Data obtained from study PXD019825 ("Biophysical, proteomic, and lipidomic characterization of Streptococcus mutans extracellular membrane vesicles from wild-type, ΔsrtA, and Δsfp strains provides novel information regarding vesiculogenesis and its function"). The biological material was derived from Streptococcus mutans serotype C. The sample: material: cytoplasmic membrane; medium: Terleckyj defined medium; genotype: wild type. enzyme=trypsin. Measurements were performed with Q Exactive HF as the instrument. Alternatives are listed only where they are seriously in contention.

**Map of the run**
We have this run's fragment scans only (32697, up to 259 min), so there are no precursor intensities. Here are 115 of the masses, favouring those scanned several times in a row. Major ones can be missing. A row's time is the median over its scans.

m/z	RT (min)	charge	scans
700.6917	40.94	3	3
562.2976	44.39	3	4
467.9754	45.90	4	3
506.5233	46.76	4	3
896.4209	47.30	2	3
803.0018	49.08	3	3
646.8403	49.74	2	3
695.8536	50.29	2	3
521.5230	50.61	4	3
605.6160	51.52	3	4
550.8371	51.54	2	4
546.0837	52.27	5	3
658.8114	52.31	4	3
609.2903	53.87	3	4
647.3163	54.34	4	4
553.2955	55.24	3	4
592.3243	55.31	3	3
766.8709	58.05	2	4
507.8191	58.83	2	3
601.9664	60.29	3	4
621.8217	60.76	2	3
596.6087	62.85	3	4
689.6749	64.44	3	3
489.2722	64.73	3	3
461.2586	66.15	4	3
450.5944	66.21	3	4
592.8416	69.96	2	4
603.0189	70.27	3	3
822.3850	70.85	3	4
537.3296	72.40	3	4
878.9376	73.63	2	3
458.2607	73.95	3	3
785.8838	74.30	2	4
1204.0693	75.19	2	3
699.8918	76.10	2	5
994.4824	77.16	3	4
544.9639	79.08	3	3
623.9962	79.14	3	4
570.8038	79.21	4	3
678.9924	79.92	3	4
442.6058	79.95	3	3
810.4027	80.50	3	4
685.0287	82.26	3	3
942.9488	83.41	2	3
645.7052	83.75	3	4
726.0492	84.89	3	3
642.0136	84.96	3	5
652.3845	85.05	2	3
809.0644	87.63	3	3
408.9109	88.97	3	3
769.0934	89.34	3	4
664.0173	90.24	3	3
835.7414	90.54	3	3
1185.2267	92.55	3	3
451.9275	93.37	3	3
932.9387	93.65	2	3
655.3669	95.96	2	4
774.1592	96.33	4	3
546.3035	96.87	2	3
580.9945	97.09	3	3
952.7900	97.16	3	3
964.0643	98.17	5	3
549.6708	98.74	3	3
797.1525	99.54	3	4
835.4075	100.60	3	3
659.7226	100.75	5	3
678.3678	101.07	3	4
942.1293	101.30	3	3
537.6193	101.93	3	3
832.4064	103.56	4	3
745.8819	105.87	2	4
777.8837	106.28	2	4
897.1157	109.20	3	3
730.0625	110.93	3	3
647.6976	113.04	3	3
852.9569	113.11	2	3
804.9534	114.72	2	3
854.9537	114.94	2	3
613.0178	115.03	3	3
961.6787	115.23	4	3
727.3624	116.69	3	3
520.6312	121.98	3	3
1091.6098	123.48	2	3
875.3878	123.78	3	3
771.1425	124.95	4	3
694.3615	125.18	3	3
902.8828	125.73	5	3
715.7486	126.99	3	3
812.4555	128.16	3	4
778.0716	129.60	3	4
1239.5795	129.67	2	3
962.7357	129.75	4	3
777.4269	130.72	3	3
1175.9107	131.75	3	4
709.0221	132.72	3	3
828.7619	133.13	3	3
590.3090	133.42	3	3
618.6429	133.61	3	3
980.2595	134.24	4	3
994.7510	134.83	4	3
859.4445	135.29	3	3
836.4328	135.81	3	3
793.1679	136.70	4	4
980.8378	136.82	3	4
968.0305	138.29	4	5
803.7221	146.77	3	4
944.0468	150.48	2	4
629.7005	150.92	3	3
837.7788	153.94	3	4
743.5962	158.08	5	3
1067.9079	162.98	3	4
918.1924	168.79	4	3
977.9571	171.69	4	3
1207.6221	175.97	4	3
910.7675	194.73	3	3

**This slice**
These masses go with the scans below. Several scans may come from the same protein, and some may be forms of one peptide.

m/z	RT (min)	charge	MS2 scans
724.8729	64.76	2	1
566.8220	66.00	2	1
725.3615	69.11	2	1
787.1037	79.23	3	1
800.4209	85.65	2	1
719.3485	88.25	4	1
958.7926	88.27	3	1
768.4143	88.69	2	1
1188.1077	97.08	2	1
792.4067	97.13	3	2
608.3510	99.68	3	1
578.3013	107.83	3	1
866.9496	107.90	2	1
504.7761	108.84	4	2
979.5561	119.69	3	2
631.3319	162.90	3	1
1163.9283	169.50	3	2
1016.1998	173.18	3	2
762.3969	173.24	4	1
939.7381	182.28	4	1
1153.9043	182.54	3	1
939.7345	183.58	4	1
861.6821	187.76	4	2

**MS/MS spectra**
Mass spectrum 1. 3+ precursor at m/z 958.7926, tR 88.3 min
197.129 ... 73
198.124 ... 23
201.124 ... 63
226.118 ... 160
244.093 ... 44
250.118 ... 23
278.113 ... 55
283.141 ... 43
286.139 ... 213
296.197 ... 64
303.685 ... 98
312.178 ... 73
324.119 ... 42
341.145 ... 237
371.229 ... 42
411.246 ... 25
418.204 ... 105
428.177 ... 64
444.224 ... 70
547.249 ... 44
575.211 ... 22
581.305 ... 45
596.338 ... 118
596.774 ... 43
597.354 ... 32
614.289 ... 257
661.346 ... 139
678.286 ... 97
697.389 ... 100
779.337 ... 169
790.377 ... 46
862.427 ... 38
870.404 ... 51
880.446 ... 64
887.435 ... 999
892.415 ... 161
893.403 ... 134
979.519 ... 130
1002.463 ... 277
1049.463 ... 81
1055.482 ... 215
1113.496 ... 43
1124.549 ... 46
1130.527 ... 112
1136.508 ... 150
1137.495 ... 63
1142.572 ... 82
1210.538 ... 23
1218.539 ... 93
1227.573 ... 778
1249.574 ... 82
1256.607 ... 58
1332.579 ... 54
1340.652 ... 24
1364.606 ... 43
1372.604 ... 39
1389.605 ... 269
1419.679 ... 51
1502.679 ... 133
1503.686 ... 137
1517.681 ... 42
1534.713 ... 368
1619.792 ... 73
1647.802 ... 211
Assignments:
312.18 y2
411.25 y3
661.35 y5
790.38 y6
887.44 y7
444.22 y7++
1002.46 y8
1130.53 y9
1227.57 y10
614.29 y10++
1340.65 y11
286.14 b3
880.45 b9
979.52 b10
1142.57 b11
1256.61 b12
1419.68 b13
1534.71 b14
1647.80 b15
870.40 y7-NH3
1113.50 y9-NH3
1210.54 y10-NH3
1517.68 b14-NH3
198.12 internal-PQ-CO
201.12 internal-IS
226.12 internal-PQ
244.09 internal-QD
250.12 internal-YN-CO
278.11 internal-YN
341.15 internal-PQD
Match: GLDISGVTHVYNYDIPQDPESYVHR [very strong]
Protein: DEAD-box ATP-dependent RNA helicase CshA (cshA, A0AAX1K0W5)
Looks chimeric with: DGKPVVTPSQDM[+15.9949]VLGNYYLTMEGADR [z=3] - y4 418.20, y5 547.25, b6 596.34, y6 678.29, b7 697.39, y7 779.34, y8 892.42, y9 1055.48, b11 1124.55, y10 1218.54, y11 1332.58, y12 1389.61

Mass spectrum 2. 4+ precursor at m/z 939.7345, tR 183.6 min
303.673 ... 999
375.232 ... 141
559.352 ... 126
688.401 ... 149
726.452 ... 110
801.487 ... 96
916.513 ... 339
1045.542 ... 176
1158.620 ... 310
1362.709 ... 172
Assignments:
375.23 y3
559.35 y5
688.40 y6
801.49 y7
916.51 y8
1045.54 y9
1158.62 y10
1362.71 y12
Match: ALKLNHVETLILDEADEMLNMGFLEDIEAIISR [strong]
Protein: DEAD-box ATP-dependent RNA helicase CshA (cshA, A0AAX1K0W5)

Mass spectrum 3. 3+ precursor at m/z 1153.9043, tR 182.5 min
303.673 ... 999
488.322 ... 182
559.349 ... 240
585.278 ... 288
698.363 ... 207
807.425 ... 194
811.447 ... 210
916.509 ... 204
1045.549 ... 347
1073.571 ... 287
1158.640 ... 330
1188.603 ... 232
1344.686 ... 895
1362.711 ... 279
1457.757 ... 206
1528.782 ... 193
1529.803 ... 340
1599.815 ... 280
Assignments:
488.32 y4
559.35 y5
916.51 y8
1045.55 y9
1158.64 y10
1362.71 y12
807.43 b7
1599.82 b28++
Match: LNHVETLILDEADEMLNM[+15.9949]GFLEDIEAIISR [weak] or LNHVETLILDEADEM[+15.9949]LNMGFLEDIEAIISR [weak]
Too few site-determining ions to place the modification firmly.
Protein: DEAD-box ATP-dependent RNA helicase CshA (cshA, A0AAX1K0W5)

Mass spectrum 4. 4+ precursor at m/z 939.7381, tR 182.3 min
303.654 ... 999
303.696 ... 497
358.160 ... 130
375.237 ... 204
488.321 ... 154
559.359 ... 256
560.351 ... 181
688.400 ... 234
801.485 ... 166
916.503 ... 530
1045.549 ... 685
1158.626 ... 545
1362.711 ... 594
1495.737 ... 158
Same precursor as scan 2. The peaks in common include scan 2's y3, y5, y6, y7, y8, y9, y10 and y12.
Assignments:
375.24 y3
488.32 y4
559.36 y5
688.40 y6
801.49 y7
916.50 y8
1045.55 y9
1158.63 y10
1362.71 y12
358.16 internal-LDE
Match: ALKLNHVETLILDEADEMLNMGFLEDIEAIISR [strong]
Protein: DEAD-box ATP-dependent RNA helicase CshA (cshA, A0AAX1K0W5)

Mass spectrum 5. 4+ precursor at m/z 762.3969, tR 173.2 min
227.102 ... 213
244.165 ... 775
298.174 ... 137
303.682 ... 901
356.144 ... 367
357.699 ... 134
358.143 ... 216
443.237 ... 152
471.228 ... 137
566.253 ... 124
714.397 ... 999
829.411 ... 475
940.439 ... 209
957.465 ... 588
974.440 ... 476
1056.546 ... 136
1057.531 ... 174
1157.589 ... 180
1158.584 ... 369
Assignments:
244.17 y2
714.40 y6
357.70 y6++
829.41 y7
957.47 y8
1056.55 y9
1157.59 y10
974.44 b9
1158.58 b11
940.44 y8-NH3
227.10 internal-PE
356.14 internal-PEE
358.14 internal-PEM
471.23 internal-PEML
Match: LAAEFSPEELAQYILTLTVQDPEMLPK [strong]
Protein: DEAD-box ATP-dependent RNA helicase CshA (cshA, A0AAX1K0W5)

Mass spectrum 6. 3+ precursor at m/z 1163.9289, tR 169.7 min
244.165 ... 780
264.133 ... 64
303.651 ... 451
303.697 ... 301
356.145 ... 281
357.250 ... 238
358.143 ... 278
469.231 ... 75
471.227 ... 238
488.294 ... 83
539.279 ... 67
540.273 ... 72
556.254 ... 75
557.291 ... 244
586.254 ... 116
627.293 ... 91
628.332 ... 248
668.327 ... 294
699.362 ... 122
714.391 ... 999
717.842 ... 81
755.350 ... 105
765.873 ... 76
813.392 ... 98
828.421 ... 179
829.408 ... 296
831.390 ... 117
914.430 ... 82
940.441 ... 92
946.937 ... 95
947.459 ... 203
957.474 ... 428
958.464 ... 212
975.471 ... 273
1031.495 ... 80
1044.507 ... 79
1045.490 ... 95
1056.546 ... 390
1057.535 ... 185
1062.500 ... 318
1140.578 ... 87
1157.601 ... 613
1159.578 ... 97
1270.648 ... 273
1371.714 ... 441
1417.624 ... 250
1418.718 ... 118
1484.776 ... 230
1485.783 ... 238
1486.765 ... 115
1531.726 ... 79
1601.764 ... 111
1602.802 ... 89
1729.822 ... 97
Compared with scan 5, this peptide measures about 443.21 Da heavier. Shared peaks include that scan's y2, y6, y7, y8, y9 and y10. Shifted by that mass: scan 5's b9 to 1417.62 (b13 here), b11 to 1601.76 (b15 here).
Assignments:
244.17 y2
357.25 y3
488.29 y4
714.39 y6
829.41 y7
957.47 y8
1056.55 y9
1157.60 y10
1270.65 y11
1371.71 y12
1484.78 y13
557.29 b5
628.33 b6
699.36 b7
828.42 b8
975.47 b9
1062.50 b10
1159.58 b11
1417.62 b13
765.87 b14++
1601.76 b15
1729.82 b16
946.94 b17++
940.44 y8-NH3
1140.58 y10-NH3
539.28 b5-H2O
540.27 b5-NH3
958.46 b9-NH3
1044.51 b10-H2O
1045.49 b10-NH3
356.15 internal-PEE
358.14 internal-PEM
469.23 internal-PEEL
471.23 internal-PEML
668.33 internal-PEELAQ
1485.78 y13 isotope
Match: DAEKLAAEFSPEELAQYILTLTVQDPEMLPK [very strong]
Protein: DEAD-box ATP-dependent RNA helicase CshA (cshA, A0AAX1K0W5)

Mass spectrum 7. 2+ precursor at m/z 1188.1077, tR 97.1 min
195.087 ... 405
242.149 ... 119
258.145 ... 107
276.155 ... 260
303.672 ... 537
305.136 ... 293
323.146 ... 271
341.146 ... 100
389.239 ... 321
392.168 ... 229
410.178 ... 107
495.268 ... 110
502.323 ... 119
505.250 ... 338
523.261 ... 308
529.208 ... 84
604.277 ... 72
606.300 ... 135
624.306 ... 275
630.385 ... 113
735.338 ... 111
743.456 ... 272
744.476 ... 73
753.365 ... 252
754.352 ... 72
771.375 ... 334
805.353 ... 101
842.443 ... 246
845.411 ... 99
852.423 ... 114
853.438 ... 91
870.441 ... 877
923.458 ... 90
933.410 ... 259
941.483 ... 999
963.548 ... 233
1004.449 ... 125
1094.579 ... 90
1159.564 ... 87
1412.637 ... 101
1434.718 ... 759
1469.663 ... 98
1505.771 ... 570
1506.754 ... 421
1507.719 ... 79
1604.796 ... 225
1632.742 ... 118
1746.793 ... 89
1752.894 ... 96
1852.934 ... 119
Assignments:
276.16 y2
389.24 y3
502.32 y4
630.39 y5
743.46 y6
963.55 y8
1094.58 y9
1434.72 y12
1505.77 y13
1852.93 y16
195.09 b2
323.15 b3
410.18 b4
523.26 b5
624.31 b6
771.38 b7
870.44 b8
941.48 b9
1412.64 b13
1469.66 b14
735.34 b14++
1632.74 b15
258.15 y2-H2O
305.14 b3-H2O
392.17 b4-H2O
505.25 b5-H2O
606.30 b6-H2O
753.37 b7-H2O
754.35 b7-NH3
852.42 b8-H2O
923.46 b9-H2O
495.27 a5
242.15 internal-LQ
341.15 internal-PNE
529.21 internal-PNEMG
Match: HGQSITFVAPNEMGYLQIIEK [very strong]
Protein: DEAD-box ATP-dependent RNA helicase CshA (cshA, A0AAX1K0W5)

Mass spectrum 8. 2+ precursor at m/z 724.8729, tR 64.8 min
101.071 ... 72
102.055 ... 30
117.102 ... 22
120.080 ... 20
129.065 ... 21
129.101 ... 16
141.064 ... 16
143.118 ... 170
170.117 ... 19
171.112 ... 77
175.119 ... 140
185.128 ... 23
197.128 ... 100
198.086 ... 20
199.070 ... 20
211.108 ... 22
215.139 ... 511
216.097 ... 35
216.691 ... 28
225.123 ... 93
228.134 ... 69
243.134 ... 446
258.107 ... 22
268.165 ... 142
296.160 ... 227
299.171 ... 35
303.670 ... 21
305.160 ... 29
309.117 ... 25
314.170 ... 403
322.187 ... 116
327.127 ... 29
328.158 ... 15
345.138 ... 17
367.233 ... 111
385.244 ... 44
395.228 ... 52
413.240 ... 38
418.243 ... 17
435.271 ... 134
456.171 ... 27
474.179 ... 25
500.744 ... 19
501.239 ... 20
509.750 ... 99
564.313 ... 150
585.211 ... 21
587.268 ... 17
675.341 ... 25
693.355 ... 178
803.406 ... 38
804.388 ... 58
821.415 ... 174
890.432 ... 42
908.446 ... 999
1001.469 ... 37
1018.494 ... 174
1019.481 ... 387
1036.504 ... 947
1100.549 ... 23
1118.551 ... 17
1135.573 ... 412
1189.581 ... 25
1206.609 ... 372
Assignments:
175.12 y1
322.19 y2
435.27 y3
564.31 y4
693.36 y5
821.42 y6
908.45 y7
1036.50 y8
1135.57 y9
1206.61 y10
243.13 b2
314.17 b3
413.24 b4
305.16 y2-NH3
418.24 y3-NH3
675.34 y5-H2O
803.41 y6-H2O
804.39 y6-NH3
890.43 y7-H2O
1018.49 y8-H2O
1019.48 y8-NH3
509.75 y8-H2O++
1118.55 y9-NH3
1189.58 y10-NH3
225.12 b2-H2O
296.16 b3-H2O
395.23 b4-H2O
102.06 a1
215.14 a2
385.24 a4
143.12 internal-AV-CO
171.11 internal-AV
185.13 internal-LA
198.09 internal-QS-H2O
216.10 internal-QS
228.13 internal-VQ
258.11 internal-QE
299.17 internal-AVQ
327.13 internal-SQE-H2O
345.14 internal-SQE
474.18 internal-SQEE
101.07 imm(Q)
120.08 imm(F)
Match: ELAVQSQEELFR [very strong]
Protein: DEAD-box ATP-dependent RNA helicase CshA (cshA, A0AAX1K0W5)

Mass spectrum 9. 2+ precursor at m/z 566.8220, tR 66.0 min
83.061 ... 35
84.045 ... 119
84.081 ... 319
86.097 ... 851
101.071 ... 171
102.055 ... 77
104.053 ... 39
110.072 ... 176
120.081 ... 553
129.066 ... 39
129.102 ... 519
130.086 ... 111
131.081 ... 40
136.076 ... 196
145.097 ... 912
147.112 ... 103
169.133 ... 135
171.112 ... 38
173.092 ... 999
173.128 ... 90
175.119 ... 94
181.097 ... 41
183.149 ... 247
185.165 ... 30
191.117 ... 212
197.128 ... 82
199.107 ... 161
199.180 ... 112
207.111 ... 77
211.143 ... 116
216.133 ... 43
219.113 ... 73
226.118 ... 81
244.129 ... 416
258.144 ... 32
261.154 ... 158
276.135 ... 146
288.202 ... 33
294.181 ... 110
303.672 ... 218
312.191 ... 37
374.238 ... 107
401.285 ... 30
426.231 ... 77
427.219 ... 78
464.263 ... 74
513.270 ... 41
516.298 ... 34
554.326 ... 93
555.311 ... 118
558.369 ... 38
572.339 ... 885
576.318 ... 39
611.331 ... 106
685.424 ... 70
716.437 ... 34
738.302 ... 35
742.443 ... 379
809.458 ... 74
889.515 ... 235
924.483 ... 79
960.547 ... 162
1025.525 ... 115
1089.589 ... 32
Assignments:
147.11 y1
261.15 y2
374.24 y3
572.34 y5
685.42 y6
742.44 y7
889.52 y8
960.55 y9
516.30 y10++
173.09 b2
244.13 b3
129.10 y1-H2O
130.09 y1-NH3
554.33 y5-H2O
555.31 y5-NH3
226.12 b3-H2O
145.10 a2
216.13 a3
171.11 internal-GL
181.10 internal-PT-H2O
183.15 internal-LP-CO
191.12 internal-AF-CO
199.11 internal-PT
211.14 internal-LP
219.11 internal-AF
276.14 internal-AFG
294.18 internal-LPT-H2O
312.19 internal-LPT
426.23 internal-PTLN
84.08 imm(K-NH3)
86.10 imm(L/I)
120.08 imm(F)
Match: TAAFGLPTLNK [very strong]
Protein: DEAD-box ATP-dependent RNA helicase CshA (cshA, A0AAX1K0W5)

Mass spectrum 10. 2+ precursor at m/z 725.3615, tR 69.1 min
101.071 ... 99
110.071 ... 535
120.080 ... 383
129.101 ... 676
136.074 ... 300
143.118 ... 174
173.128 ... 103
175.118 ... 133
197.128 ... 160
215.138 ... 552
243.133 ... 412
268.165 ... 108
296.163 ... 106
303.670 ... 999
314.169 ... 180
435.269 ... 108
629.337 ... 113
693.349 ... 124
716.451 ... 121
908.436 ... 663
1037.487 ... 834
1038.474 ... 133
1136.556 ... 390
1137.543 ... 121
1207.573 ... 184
Against scan 8, the neutral mass is about 0.98 Da heavier. Recurring here: scan 8's b2, b3, y1, y3, y5 and y7. Moved by the same mass: that scan's y8 to 1037.49, y9 to 1136.56, y10 to 1207.57.
Assignments:
175.12 y1
435.27 y3
693.35 y5
908.44 y7
1037.49 y8
1136.56 y9
1207.57 y10
243.13 b2
314.17 b3
296.16 b3-H2O
215.14 a2
101.07 imm(Q)
120.08 imm(F)
Match: ELAVQ[+0.9840]SQEELFR [very strong]
Protein: DEAD-box ATP-dependent RNA helicase CshA (cshA, A0AAX1K0W5)

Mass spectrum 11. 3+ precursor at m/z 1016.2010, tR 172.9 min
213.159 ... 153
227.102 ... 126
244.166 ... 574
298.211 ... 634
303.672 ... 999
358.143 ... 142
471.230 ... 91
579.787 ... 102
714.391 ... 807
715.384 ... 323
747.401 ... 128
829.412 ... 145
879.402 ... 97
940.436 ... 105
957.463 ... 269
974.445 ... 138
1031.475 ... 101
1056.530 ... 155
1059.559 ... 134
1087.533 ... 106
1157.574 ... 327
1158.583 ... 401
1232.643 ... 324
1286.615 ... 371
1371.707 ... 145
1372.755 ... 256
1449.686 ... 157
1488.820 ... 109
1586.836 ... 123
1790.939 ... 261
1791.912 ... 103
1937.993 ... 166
The same neutral mass as scan 5, at another charge and at about the same time. Recurring here: scan 5's b9, b11, y2, y6, y7, y8, y9 and y10.
Assignments:
244.17 y2
714.39 y6
829.41 y7
957.46 y8
1056.53 y9
1157.57 y10
1371.71 y12
974.45 b9
1087.53 b10
1158.58 b11
1286.62 b12
1449.69 b13
940.44 y8-NH3
227.10 internal-PE
358.14 internal-PEM
471.23 internal-PEML
Match: LAAEFSPEELAQYILTLTVQDPEMLPK [strong]
Protein: DEAD-box ATP-dependent RNA helicase CshA (cshA, A0AAX1K0W5)

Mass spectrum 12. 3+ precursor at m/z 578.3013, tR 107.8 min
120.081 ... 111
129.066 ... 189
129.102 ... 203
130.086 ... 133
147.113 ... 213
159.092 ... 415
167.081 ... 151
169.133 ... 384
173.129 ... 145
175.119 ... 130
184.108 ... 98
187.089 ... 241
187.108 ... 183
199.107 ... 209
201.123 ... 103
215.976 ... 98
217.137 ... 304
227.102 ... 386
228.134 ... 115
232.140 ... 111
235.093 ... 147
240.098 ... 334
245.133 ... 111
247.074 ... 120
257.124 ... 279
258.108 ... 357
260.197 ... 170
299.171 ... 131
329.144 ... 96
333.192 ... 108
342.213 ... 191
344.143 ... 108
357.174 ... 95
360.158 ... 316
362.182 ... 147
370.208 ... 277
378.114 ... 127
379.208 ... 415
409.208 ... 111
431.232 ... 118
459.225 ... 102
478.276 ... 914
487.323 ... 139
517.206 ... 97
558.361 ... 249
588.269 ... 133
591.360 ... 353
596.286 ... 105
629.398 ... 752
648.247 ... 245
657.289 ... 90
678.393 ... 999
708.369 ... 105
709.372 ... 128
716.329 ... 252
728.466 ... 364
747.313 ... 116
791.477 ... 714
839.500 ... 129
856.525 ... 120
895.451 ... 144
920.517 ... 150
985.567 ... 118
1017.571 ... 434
Assignments:
175.12 y1
232.14 y2
379.21 y3
478.28 y4
591.36 y5
678.39 y6
791.48 y7
920.52 y8
1017.57 y9
245.13 b2
360.16 b3
459.23 b4
588.27 b5
716.33 b6
362.18 y3-NH3
217.14 a2
431.23 a4
344.14 internal-DVE
357.17 internal-VEQ
120.08 imm(F)
Match: LMDVEQPELSIVFGR [very strong]
Protein: DEAD-box ATP-dependent RNA helicase CshA (cshA, A0AAX1K0W5)
Looks chimeric with: MMDAAAGVEQVAANIIK [z=3] - y1 147.11, y2 260.20, b3 378.11, y4 487.32, y5 558.36, y6 629.40, b7 648.25, y7 728.47, b8 747.31, y8 856.53, y9 985.57

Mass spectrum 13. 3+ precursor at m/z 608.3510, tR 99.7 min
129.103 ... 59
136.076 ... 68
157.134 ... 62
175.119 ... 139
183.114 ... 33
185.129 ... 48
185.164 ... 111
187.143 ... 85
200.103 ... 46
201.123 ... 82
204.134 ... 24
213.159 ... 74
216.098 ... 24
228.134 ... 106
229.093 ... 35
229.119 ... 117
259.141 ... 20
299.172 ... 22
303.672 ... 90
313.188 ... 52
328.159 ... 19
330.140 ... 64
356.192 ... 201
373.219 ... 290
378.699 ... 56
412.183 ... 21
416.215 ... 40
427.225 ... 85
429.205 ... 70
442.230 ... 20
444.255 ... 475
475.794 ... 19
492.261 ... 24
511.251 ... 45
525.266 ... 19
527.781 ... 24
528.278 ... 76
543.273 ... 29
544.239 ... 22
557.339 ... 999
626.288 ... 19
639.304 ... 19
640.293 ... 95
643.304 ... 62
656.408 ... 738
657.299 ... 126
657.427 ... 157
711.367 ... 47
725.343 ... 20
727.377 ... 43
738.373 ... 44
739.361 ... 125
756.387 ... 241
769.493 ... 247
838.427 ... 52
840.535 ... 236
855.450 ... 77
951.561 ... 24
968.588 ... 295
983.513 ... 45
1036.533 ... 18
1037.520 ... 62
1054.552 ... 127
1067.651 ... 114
Assignments:
175.12 y1
373.22 y3
444.26 y4
557.34 y5
656.41 y6
769.49 y7
840.54 y8
968.59 y9
1067.65 y10
229.12 b2
543.27 b5
756.39 b7
855.45 b8
983.51 b9
1054.55 b10
259.14 y2-NH3
356.19 y3-NH3
427.23 y4-NH3
951.56 y9-NH3
475.79 y9-H2O++
525.27 b5-H2O
639.30 b6-H2O
640.29 b6-NH3
738.37 b7-H2O
739.36 b7-NH3
838.43 b8-NH3
1036.53 b10-H2O
1037.52 b10-NH3
201.12 a2
157.13 internal-AL-CO
185.13 internal-AL
185.16 internal-LV-CO
200.10 internal-QA
213.16 internal-LV
216.10 internal-TN
228.13 internal-VQ
229.09 internal-NN
299.17 internal-VQA
313.19 internal-NVV
328.16 internal-NNV
330.14 internal-TNN
429.21 internal-VTNN
Match: IDVTNNVVQALVIAPTR [very strong]
Protein: DEAD-box ATP-dependent RNA helicase CshA (cshA, A0AAX1K0W5)

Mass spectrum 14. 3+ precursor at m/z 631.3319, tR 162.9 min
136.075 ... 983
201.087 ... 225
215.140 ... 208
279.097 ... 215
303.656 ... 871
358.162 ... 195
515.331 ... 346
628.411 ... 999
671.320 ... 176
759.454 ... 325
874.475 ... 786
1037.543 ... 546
Assignments:
515.33 y4
628.41 y5
759.45 y6
874.48 y7
1037.54 y8
671.32 b6
215.14 a2
201.09 internal-AE
279.10 internal-YD
358.16 internal-ELD
136.08 imm(Y)
Match: ELAELDLAYDMLNLLR [strong]
Protein: 8-oxo-dGTP diphosphatase (IGS65_004055, A0AAX1K4J2)

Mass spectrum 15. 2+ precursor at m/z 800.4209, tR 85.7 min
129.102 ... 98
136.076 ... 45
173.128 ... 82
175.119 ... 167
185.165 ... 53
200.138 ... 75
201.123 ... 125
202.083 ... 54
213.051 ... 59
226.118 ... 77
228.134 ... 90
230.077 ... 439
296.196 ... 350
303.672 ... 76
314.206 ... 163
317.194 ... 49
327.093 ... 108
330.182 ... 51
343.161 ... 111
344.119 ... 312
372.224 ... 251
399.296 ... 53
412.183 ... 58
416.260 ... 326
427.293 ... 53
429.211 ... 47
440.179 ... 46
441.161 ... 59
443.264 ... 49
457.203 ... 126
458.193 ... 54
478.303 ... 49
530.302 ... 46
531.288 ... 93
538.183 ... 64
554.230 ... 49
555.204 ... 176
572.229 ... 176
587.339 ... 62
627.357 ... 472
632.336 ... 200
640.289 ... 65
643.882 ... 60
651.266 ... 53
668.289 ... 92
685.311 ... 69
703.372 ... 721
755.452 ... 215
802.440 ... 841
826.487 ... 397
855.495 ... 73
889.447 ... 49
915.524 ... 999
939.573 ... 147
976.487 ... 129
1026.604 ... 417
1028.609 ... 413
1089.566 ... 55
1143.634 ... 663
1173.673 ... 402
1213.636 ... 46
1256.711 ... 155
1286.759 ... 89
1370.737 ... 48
Assignments:
175.12 y1
317.19 y3
416.26 y4
531.29 y5
632.34 y6
703.37 y7
802.44 y8
915.52 y9
1028.61 y10
1143.63 y11
1256.71 y12
230.08 b2
344.12 b3
457.20 b4
572.23 b5
685.31 b6
213.05 b2-NH3
327.09 b3-NH3
440.18 b4-NH3
555.20 b5-NH3
668.29 b6-NH3
202.08 a2
429.21 a4
200.14 internal-NL-CO
228.13 internal-NL
343.16 internal-DNL
Match: NDNLDILVATDVAAR [very strong]
Protein: DEAD-box ATP-dependent RNA helicase CshA (cshA, A0AAX1K0W5)

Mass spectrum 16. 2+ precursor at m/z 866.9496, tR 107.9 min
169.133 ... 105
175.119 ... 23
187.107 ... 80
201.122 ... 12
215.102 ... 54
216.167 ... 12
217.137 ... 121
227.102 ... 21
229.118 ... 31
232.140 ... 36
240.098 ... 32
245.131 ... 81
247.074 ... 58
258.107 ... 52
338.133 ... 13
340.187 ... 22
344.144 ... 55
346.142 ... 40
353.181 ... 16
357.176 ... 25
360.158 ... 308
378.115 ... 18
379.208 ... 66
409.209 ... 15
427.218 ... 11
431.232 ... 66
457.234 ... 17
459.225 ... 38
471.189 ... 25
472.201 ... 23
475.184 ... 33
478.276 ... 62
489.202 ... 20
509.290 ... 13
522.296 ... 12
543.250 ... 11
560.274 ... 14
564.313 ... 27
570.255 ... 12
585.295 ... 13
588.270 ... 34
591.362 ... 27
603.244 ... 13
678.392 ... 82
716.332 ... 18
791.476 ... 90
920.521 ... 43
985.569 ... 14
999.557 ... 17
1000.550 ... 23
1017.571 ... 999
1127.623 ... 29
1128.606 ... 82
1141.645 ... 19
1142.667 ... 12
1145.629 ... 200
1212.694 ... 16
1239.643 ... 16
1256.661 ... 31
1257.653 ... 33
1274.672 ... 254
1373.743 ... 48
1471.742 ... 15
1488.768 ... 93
The same neutral mass as scan 12, in a different charge state and at about the same time. Recurring here: that scan's y2, y3, y4, y5, y6, y7, y8 and y9.
Assignments:
175.12 y1
232.14 y2
379.21 y3
478.28 y4
591.36 y5
678.39 y6
791.48 y7
920.52 y8
1017.57 y9
509.29 y9++
1145.63 y10
1274.67 y11
1373.74 y12
1488.77 y13
245.13 b2
360.16 b3
459.23 b4
588.27 b5
716.33 b6
999.56 y9-H2O
1000.55 y9-NH3
1127.62 y10-H2O
1128.61 y10-NH3
564.31 y10-H2O++
1256.66 y11-H2O
1257.65 y11-NH3
1471.74 y13-NH3
570.26 b5-H2O
217.14 a2
431.23 a4
560.27 a5
187.11 internal-DV-CO
201.12 internal-LS
215.10 internal-DV
227.10 internal-PE
229.12 internal-VE
240.10 internal-EQ-H2O
247.07 internal-MD
258.11 internal-EQ
340.19 internal-PEL
344.14 internal-DVE
346.14 internal-MDV
357.18 internal-VEQ
427.22 internal-PELS
472.20 internal-DVEQ
475.18 internal-MDVE
Match: LMDVEQPELSIVFGR [very strong]
Protein: DEAD-box ATP-dependent RNA helicase CshA (cshA, A0AAX1K0W5)

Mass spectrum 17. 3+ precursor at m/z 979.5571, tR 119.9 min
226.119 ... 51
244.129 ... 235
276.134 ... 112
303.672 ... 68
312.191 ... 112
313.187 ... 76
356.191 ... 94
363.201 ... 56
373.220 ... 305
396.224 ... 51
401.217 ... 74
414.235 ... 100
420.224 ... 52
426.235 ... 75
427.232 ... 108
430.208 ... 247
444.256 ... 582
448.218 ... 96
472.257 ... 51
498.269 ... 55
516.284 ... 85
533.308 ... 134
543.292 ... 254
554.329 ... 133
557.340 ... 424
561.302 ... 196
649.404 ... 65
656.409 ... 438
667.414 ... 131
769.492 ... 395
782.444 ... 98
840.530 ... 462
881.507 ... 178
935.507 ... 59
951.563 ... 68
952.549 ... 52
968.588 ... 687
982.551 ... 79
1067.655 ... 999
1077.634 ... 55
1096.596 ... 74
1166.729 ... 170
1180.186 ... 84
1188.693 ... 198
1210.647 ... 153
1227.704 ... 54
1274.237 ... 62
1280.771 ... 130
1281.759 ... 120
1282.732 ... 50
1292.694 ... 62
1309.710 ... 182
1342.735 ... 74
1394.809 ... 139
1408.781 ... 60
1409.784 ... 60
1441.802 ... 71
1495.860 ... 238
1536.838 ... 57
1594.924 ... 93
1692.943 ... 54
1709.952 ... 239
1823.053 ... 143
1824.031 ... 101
Compared with scan 13, this peptide measures about 1113.62 Da heavier. The peaks in common include scan 13's y3, y4, y5, y6, y7, y8, y9 and y10. Shifted by that mass: scan 13's b2 to 1342.74 (b13 here).
Assignments:
373.22 y3
444.26 y4
557.34 y5
656.41 y6
769.49 y7
840.53 y8
968.59 y9
1067.66 y10
1166.73 y11
1280.77 y12
1394.81 y13
1495.86 y14
1594.92 y15
1709.95 y16
1188.69 y22++
244.13 b3
448.22 b5
561.30 b6
1227.70 b12
1342.74 b13
1441.80 b14
935.51 b18++
1282.73 b25++
356.19 y3-NH3
427.23 y4-NH3
951.56 y9-NH3
1409.78 y27-NH3++
226.12 b3-H2O
430.21 b5-H2O
543.29 b6-H2O
420.22 a5
533.31 a6
276.13 internal-AFG
312.19 internal-LPT
313.19 internal-NVV
426.24 internal-PTLN
554.33 internal-PTLNK
667.41 internal-PTLNKI
Match: TAAFGLPTLNKIDVTNNVVQALVIAPTR [very strong]
Protein: DEAD-box ATP-dependent RNA helicase CshA (cshA, A0AAX1K0W5)

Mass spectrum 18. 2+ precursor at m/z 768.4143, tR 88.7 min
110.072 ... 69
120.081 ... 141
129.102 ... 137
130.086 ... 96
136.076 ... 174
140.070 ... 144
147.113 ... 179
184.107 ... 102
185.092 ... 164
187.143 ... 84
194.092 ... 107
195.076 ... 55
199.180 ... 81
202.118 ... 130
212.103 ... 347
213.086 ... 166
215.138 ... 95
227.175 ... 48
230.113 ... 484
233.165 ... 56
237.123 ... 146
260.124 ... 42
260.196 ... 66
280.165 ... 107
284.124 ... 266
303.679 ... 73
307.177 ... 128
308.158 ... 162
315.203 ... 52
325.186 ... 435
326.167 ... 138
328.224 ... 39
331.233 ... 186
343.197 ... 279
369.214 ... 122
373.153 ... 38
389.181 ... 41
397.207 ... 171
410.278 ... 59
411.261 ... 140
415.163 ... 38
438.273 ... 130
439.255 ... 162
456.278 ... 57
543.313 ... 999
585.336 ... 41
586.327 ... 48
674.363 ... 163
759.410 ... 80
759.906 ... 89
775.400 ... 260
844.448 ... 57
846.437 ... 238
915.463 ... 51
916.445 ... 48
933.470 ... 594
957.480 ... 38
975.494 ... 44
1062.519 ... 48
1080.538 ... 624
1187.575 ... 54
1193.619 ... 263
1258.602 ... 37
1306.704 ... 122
Assignments:
147.11 y1
260.20 y2
331.23 y3
543.31 y5
775.40 y7
846.44 y8
933.47 y9
1080.54 y10
1193.62 y11
1306.70 y12
230.11 b2
343.20 b3
456.28 b4
129.10 y1-H2O
130.09 y1-NH3
915.46 y9-H2O
916.45 y9-NH3
1062.52 y10-H2O
212.10 b2-H2O
213.09 b2-NH3
325.19 b3-H2O
326.17 b3-NH3
438.27 b4-H2O
439.26 b4-NH3
585.34 b5-H2O
586.33 b5-NH3
844.45 b8-H2O
975.49 b9-H2O
1187.58 b11-H2O
1258.60 b12-H2O
202.12 a2
315.20 a3
759.41 p-H2O++
187.14 internal-TL-CO
199.18 internal-LL-CO
215.14 internal-TL
227.18 internal-LL
260.12 internal-SAT
284.12 internal-PDA
328.22 internal-TLL
397.21 internal-PDAI
415.16 internal-MPDA
120.08 imm(F)
759.91 p-H2O++ isotope
Match: QTLLFSATMPDAIK [very strong]
Protein: DEAD-box ATP-dependent RNA helicase CshA (cshA, A0AAX1K0W5)

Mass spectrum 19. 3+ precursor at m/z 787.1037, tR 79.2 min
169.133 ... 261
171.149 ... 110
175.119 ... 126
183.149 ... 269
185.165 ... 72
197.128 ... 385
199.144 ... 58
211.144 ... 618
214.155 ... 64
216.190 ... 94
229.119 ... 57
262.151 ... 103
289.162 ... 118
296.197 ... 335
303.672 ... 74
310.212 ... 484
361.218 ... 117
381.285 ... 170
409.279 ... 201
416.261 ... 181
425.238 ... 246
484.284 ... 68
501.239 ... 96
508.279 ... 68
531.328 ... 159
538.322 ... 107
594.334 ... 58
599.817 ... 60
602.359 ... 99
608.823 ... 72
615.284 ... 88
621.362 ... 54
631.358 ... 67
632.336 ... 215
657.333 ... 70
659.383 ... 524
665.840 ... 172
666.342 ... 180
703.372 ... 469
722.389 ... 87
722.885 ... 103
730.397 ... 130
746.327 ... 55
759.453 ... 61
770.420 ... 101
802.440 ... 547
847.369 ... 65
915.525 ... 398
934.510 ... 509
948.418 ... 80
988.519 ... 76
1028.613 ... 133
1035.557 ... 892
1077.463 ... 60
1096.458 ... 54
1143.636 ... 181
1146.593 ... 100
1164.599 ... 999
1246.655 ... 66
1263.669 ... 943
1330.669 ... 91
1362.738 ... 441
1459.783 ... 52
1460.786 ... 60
Assignments:
175.12 y1
416.26 y4
632.34 y6
703.37 y7
802.44 y8
915.53 y9
1028.61 y10
1143.64 y11
484.28 b4
631.36 b5
759.45 b6
988.52 b8
1330.67 b11
665.84 b11++
722.39 b12++
599.82 b10-NH3++
657.33 b11-NH3++
185.17 a2
666.34 b11++ isotope
722.89 b12++ isotope
Match: VLRDFKNDNLDILVATDVAAR at M+1 [very strong]
Protein: DEAD-box ATP-dependent RNA helicase CshA (cshA, A0AAX1K0W5)

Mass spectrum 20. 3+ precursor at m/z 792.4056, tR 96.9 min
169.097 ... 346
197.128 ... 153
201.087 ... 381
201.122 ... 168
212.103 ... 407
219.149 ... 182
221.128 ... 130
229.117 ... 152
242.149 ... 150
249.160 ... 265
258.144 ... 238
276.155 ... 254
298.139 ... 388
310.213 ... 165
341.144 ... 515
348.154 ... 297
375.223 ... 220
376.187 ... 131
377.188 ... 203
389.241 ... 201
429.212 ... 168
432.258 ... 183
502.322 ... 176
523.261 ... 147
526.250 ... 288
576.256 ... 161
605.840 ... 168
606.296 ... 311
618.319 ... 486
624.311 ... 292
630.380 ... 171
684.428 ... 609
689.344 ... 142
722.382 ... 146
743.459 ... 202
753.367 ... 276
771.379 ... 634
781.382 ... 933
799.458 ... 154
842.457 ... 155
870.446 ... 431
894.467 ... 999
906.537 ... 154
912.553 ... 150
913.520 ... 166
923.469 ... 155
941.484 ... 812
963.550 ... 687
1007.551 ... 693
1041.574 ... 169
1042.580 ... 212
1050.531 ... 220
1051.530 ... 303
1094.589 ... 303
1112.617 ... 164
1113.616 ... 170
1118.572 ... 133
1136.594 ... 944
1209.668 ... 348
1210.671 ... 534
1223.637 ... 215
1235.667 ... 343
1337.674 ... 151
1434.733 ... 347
The same neutral mass as scan 7, at another charge and at about the same time. The peaks in common include scan 7's y2, y3, y4, y5, y6, y8, y9 and y12.
Assignments:
276.16 y2
389.24 y3
502.32 y4
630.38 y5
743.46 y6
906.54 y7
963.55 y8
1094.59 y9
1223.64 y10
1337.67 y11
1434.73 y12
523.26 b5
624.31 b6
771.38 b7
870.45 b8
941.48 b9
1050.53 b19++
258.14 y2-H2O
606.30 b6-H2O
753.37 b7-H2O
377.19 b7-H2O++
923.47 b9-H2O
341.14 internal-PNE
Match: HGQSITFVAPNEMGYLQIIEK [very strong]
Protein: DEAD-box ATP-dependent RNA helicase CshA (cshA, A0AAX1K0W5)
Looks chimeric with: EAFVEIIYGEGISR [z=2] - b2 201.09, b3 348.15, y4 432.26, y6 618.32, y7 781.38, y8 894.47, y9 1007.55, y10 1136.59, y11 1235.67

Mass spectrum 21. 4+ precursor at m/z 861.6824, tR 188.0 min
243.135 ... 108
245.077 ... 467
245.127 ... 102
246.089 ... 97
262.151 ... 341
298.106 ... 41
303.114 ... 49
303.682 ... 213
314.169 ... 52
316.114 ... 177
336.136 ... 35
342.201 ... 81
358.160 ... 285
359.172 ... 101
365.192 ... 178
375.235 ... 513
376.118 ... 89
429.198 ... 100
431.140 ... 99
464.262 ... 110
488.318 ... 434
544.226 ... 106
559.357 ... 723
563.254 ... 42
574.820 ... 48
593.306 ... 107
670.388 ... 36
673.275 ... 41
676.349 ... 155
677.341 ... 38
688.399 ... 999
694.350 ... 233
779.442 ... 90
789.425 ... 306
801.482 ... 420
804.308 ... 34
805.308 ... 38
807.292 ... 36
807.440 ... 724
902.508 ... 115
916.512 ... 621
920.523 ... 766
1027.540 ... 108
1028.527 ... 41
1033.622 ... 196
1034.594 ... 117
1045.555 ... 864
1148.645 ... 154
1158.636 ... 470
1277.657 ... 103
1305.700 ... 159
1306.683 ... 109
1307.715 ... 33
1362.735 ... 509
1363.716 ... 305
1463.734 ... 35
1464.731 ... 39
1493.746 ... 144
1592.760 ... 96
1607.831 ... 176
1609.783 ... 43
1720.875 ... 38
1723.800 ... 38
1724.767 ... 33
Relative to scan 2, the neutral mass is about 312.21 Da lighter. Recurring here: that scan's y3, y5, y6, y7, y8, y9, y10 and y12.
Assignments:
262.15 y2
375.24 y3
488.32 y4
559.36 y5
688.40 y6
801.48 y7
916.51 y8
1045.56 y9
1158.64 y10
1305.70 y11
1362.74 y12
1493.75 y13
1607.83 y14
1720.88 y15
365.19 b3
464.26 b4
593.31 b5
694.35 b6
807.44 b7
920.52 b8
1033.62 b9
1148.65 b10
574.82 b10++
1277.66 b11
1463.73 b13
1592.76 b14
1723.80 b15
245.13 y2-NH3
670.39 y6-H2O
1027.54 y9-H2O
1028.53 y9-NH3
676.35 b6-H2O
789.43 b7-H2O
902.51 b8-H2O
779.44 a7
243.14 internal-LE
245.08 internal-DE
246.09 internal-NM
298.11 internal-DEA-H2O
303.11 internal-NMG
314.17 internal-IEA
316.11 internal-DEA
336.14 internal-MGF
342.20 internal-ILD
358.16 internal-LDE
359.17 internal-MLN
376.12 internal-DEM
429.20 internal-LDEA
431.14 internal-DEAD
1464.73 b13 isotope
Match: LNHVETLILDEADEMLNMGFLEDIEAIISR [very strong]
Protein: DEAD-box ATP-dependent RNA helicase CshA (cshA, A0AAX1K0W5)

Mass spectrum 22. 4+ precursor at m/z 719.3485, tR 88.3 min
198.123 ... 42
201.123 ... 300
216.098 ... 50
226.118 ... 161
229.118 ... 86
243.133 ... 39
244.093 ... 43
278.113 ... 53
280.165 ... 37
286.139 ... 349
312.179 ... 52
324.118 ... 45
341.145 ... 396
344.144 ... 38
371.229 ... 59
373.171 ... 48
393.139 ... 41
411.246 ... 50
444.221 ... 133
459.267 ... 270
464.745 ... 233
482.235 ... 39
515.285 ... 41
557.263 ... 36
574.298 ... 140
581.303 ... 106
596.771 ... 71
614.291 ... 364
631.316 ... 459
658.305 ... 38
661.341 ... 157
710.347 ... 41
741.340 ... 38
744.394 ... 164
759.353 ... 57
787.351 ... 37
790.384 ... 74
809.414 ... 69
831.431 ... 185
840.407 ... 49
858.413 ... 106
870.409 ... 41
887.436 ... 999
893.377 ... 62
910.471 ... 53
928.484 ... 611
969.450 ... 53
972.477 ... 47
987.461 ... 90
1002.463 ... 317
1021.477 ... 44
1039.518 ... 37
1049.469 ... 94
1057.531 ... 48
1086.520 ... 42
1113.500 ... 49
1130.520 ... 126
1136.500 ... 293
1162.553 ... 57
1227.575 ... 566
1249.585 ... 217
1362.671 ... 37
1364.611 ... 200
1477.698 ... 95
The same neutral mass as scan 1, in a different charge state and at about the same time. Recurring here: scan 1's y5, y6, y7, y7++, y8, y9, y10 and y10++.
Assignments:
312.18 y2
411.25 y3
661.34 y5
790.38 y6
887.44 y7
444.22 y7++
1002.46 y8
1130.52 y9
1227.58 y10
614.29 y10++
286.14 b3
710.35 b13++
870.41 y7-NH3
1113.50 y9-NH3
759.35 b14-NH3++
341.15 internal-PQD
373.17 internal-DISG
393.14 internal-NYD
Match: GLDISGVTHVYNYDIPQDPESYVHR [strong]
Protein: DEAD-box ATP-dependent RNA helicase CshA (cshA, A0AAX1K0W5)

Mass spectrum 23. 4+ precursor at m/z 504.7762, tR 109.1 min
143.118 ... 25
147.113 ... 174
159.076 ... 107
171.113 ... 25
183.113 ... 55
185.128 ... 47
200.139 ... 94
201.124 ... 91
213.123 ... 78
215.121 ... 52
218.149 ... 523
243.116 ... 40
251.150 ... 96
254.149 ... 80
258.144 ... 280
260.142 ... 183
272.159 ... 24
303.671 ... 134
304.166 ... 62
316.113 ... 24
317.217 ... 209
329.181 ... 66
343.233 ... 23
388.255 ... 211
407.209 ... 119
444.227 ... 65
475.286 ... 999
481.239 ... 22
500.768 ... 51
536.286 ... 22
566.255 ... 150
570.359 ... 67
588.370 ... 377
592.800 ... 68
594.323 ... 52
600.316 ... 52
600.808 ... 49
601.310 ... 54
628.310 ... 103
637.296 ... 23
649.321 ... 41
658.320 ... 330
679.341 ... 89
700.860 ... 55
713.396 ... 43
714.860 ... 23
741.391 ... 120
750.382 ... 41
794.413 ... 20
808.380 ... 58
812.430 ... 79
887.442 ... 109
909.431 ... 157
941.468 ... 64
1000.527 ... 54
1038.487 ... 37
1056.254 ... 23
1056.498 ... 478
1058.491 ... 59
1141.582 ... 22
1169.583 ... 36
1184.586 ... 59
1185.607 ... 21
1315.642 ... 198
Assignments:
147.11 y1
218.15 y2
317.22 y3
388.26 y4
475.29 y5
588.37 y6
260.14 b2
407.21 b3
637.30 b5
750.38 b6
887.44 b7
444.23 b7++
1000.53 b8
500.77 b8++
536.29 b9++
600.81 b10++
1315.64 b11
658.32 b11++
714.86 b12++
600.32 b16+++
200.14 y2-H2O
201.12 y2-NH3
570.36 y6-H2O
243.12 b2-NH3
649.32 b11-H2O++
143.12 internal-AV-CO
159.08 internal-SA
171.11 internal-AV
185.13 internal-LA
251.15 internal-LH
254.15 internal-LSA-H2O
258.14 internal-SAV
272.16 internal-LSA
316.11 internal-AED
329.18 internal-SAVA
481.24 internal-TELH
601.31 b10++ isotope
Match: MKFTELHLAEDILSAVAK [very strong]
Protein: DEAD-box ATP-dependent RNA helicase CshA (cshA, A0AAX1K0W5)

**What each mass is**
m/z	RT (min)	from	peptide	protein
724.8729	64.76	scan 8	ELAVQSQEELFR	cshA
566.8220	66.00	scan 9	TAAFGLPTLNK	cshA
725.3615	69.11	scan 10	ELAVQ[+0.9840]SQEELFR	cshA
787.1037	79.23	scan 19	VLRDFKNDNLDILVATDVAAR at M+1	cshA
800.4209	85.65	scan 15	NDNLDILVATDVAAR	cshA
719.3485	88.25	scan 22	GLDISGVTHVYNYDIPQDPESYVHR	cshA
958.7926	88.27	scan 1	GLDISGVTHVYNYDIPQDPESYVHR	cshA
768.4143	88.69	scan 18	QTLLFSATMPDAIK	cshA
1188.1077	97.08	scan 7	HGQSITFVAPNEMGYLQIIEK	cshA
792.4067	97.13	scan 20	HGQSITFVAPNEMGYLQIIEK	cshA
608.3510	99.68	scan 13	IDVTNNVVQALVIAPTR	cshA
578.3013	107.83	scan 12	LMDVEQPELSIVFGR	cshA
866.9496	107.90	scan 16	LMDVEQPELSIVFGR	cshA
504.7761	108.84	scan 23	MKFTELHLAEDILSAVAK	cshA
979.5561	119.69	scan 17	TAAFGLPTLNKIDVTNNVVQALVIAPTR	cshA
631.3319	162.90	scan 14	ELAELDLAYDMLNLLR	8-oxo-dGTP diphosphatase (A0AAX1K4J2)
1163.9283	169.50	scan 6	DAEKLAAEFSPEELAQYILTLTVQDPEMLPK	cshA
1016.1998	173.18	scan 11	LAAEFSPEELAQYILTLTVQDPEMLPK	cshA
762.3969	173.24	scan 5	LAAEFSPEELAQYILTLTVQDPEMLPK	cshA
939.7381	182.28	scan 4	ALKLNHVETLILDEADEMLNMGFLEDIEAIISR	cshA
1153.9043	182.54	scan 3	LNHVETLILDEADEMLNM[+15.9949]GFLEDIEAIISR (site uncertain)	cshA
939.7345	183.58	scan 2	ALKLNHVETLILDEADEMLNMGFLEDIEAIISR	cshA
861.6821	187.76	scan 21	LNHVETLILDEADEMLNMGFLEDIEAIISR	cshA

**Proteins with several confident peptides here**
- Scans 1, 2, 3, 4, 5, 6, 7, 8, 9, 10, 11, 12, 13, 15, 16, 17, 18, 19, 20, 21, 22 and 23: 15 peptides of DEAD-box ATP-dependent RNA helicase CshA (cshA, A0AAX1K0W5). These scans cover residues 1-18, 52-91, 138-170, 176-189, 233-247, 281-326, 336-356 and 404-434 of its 517 residues.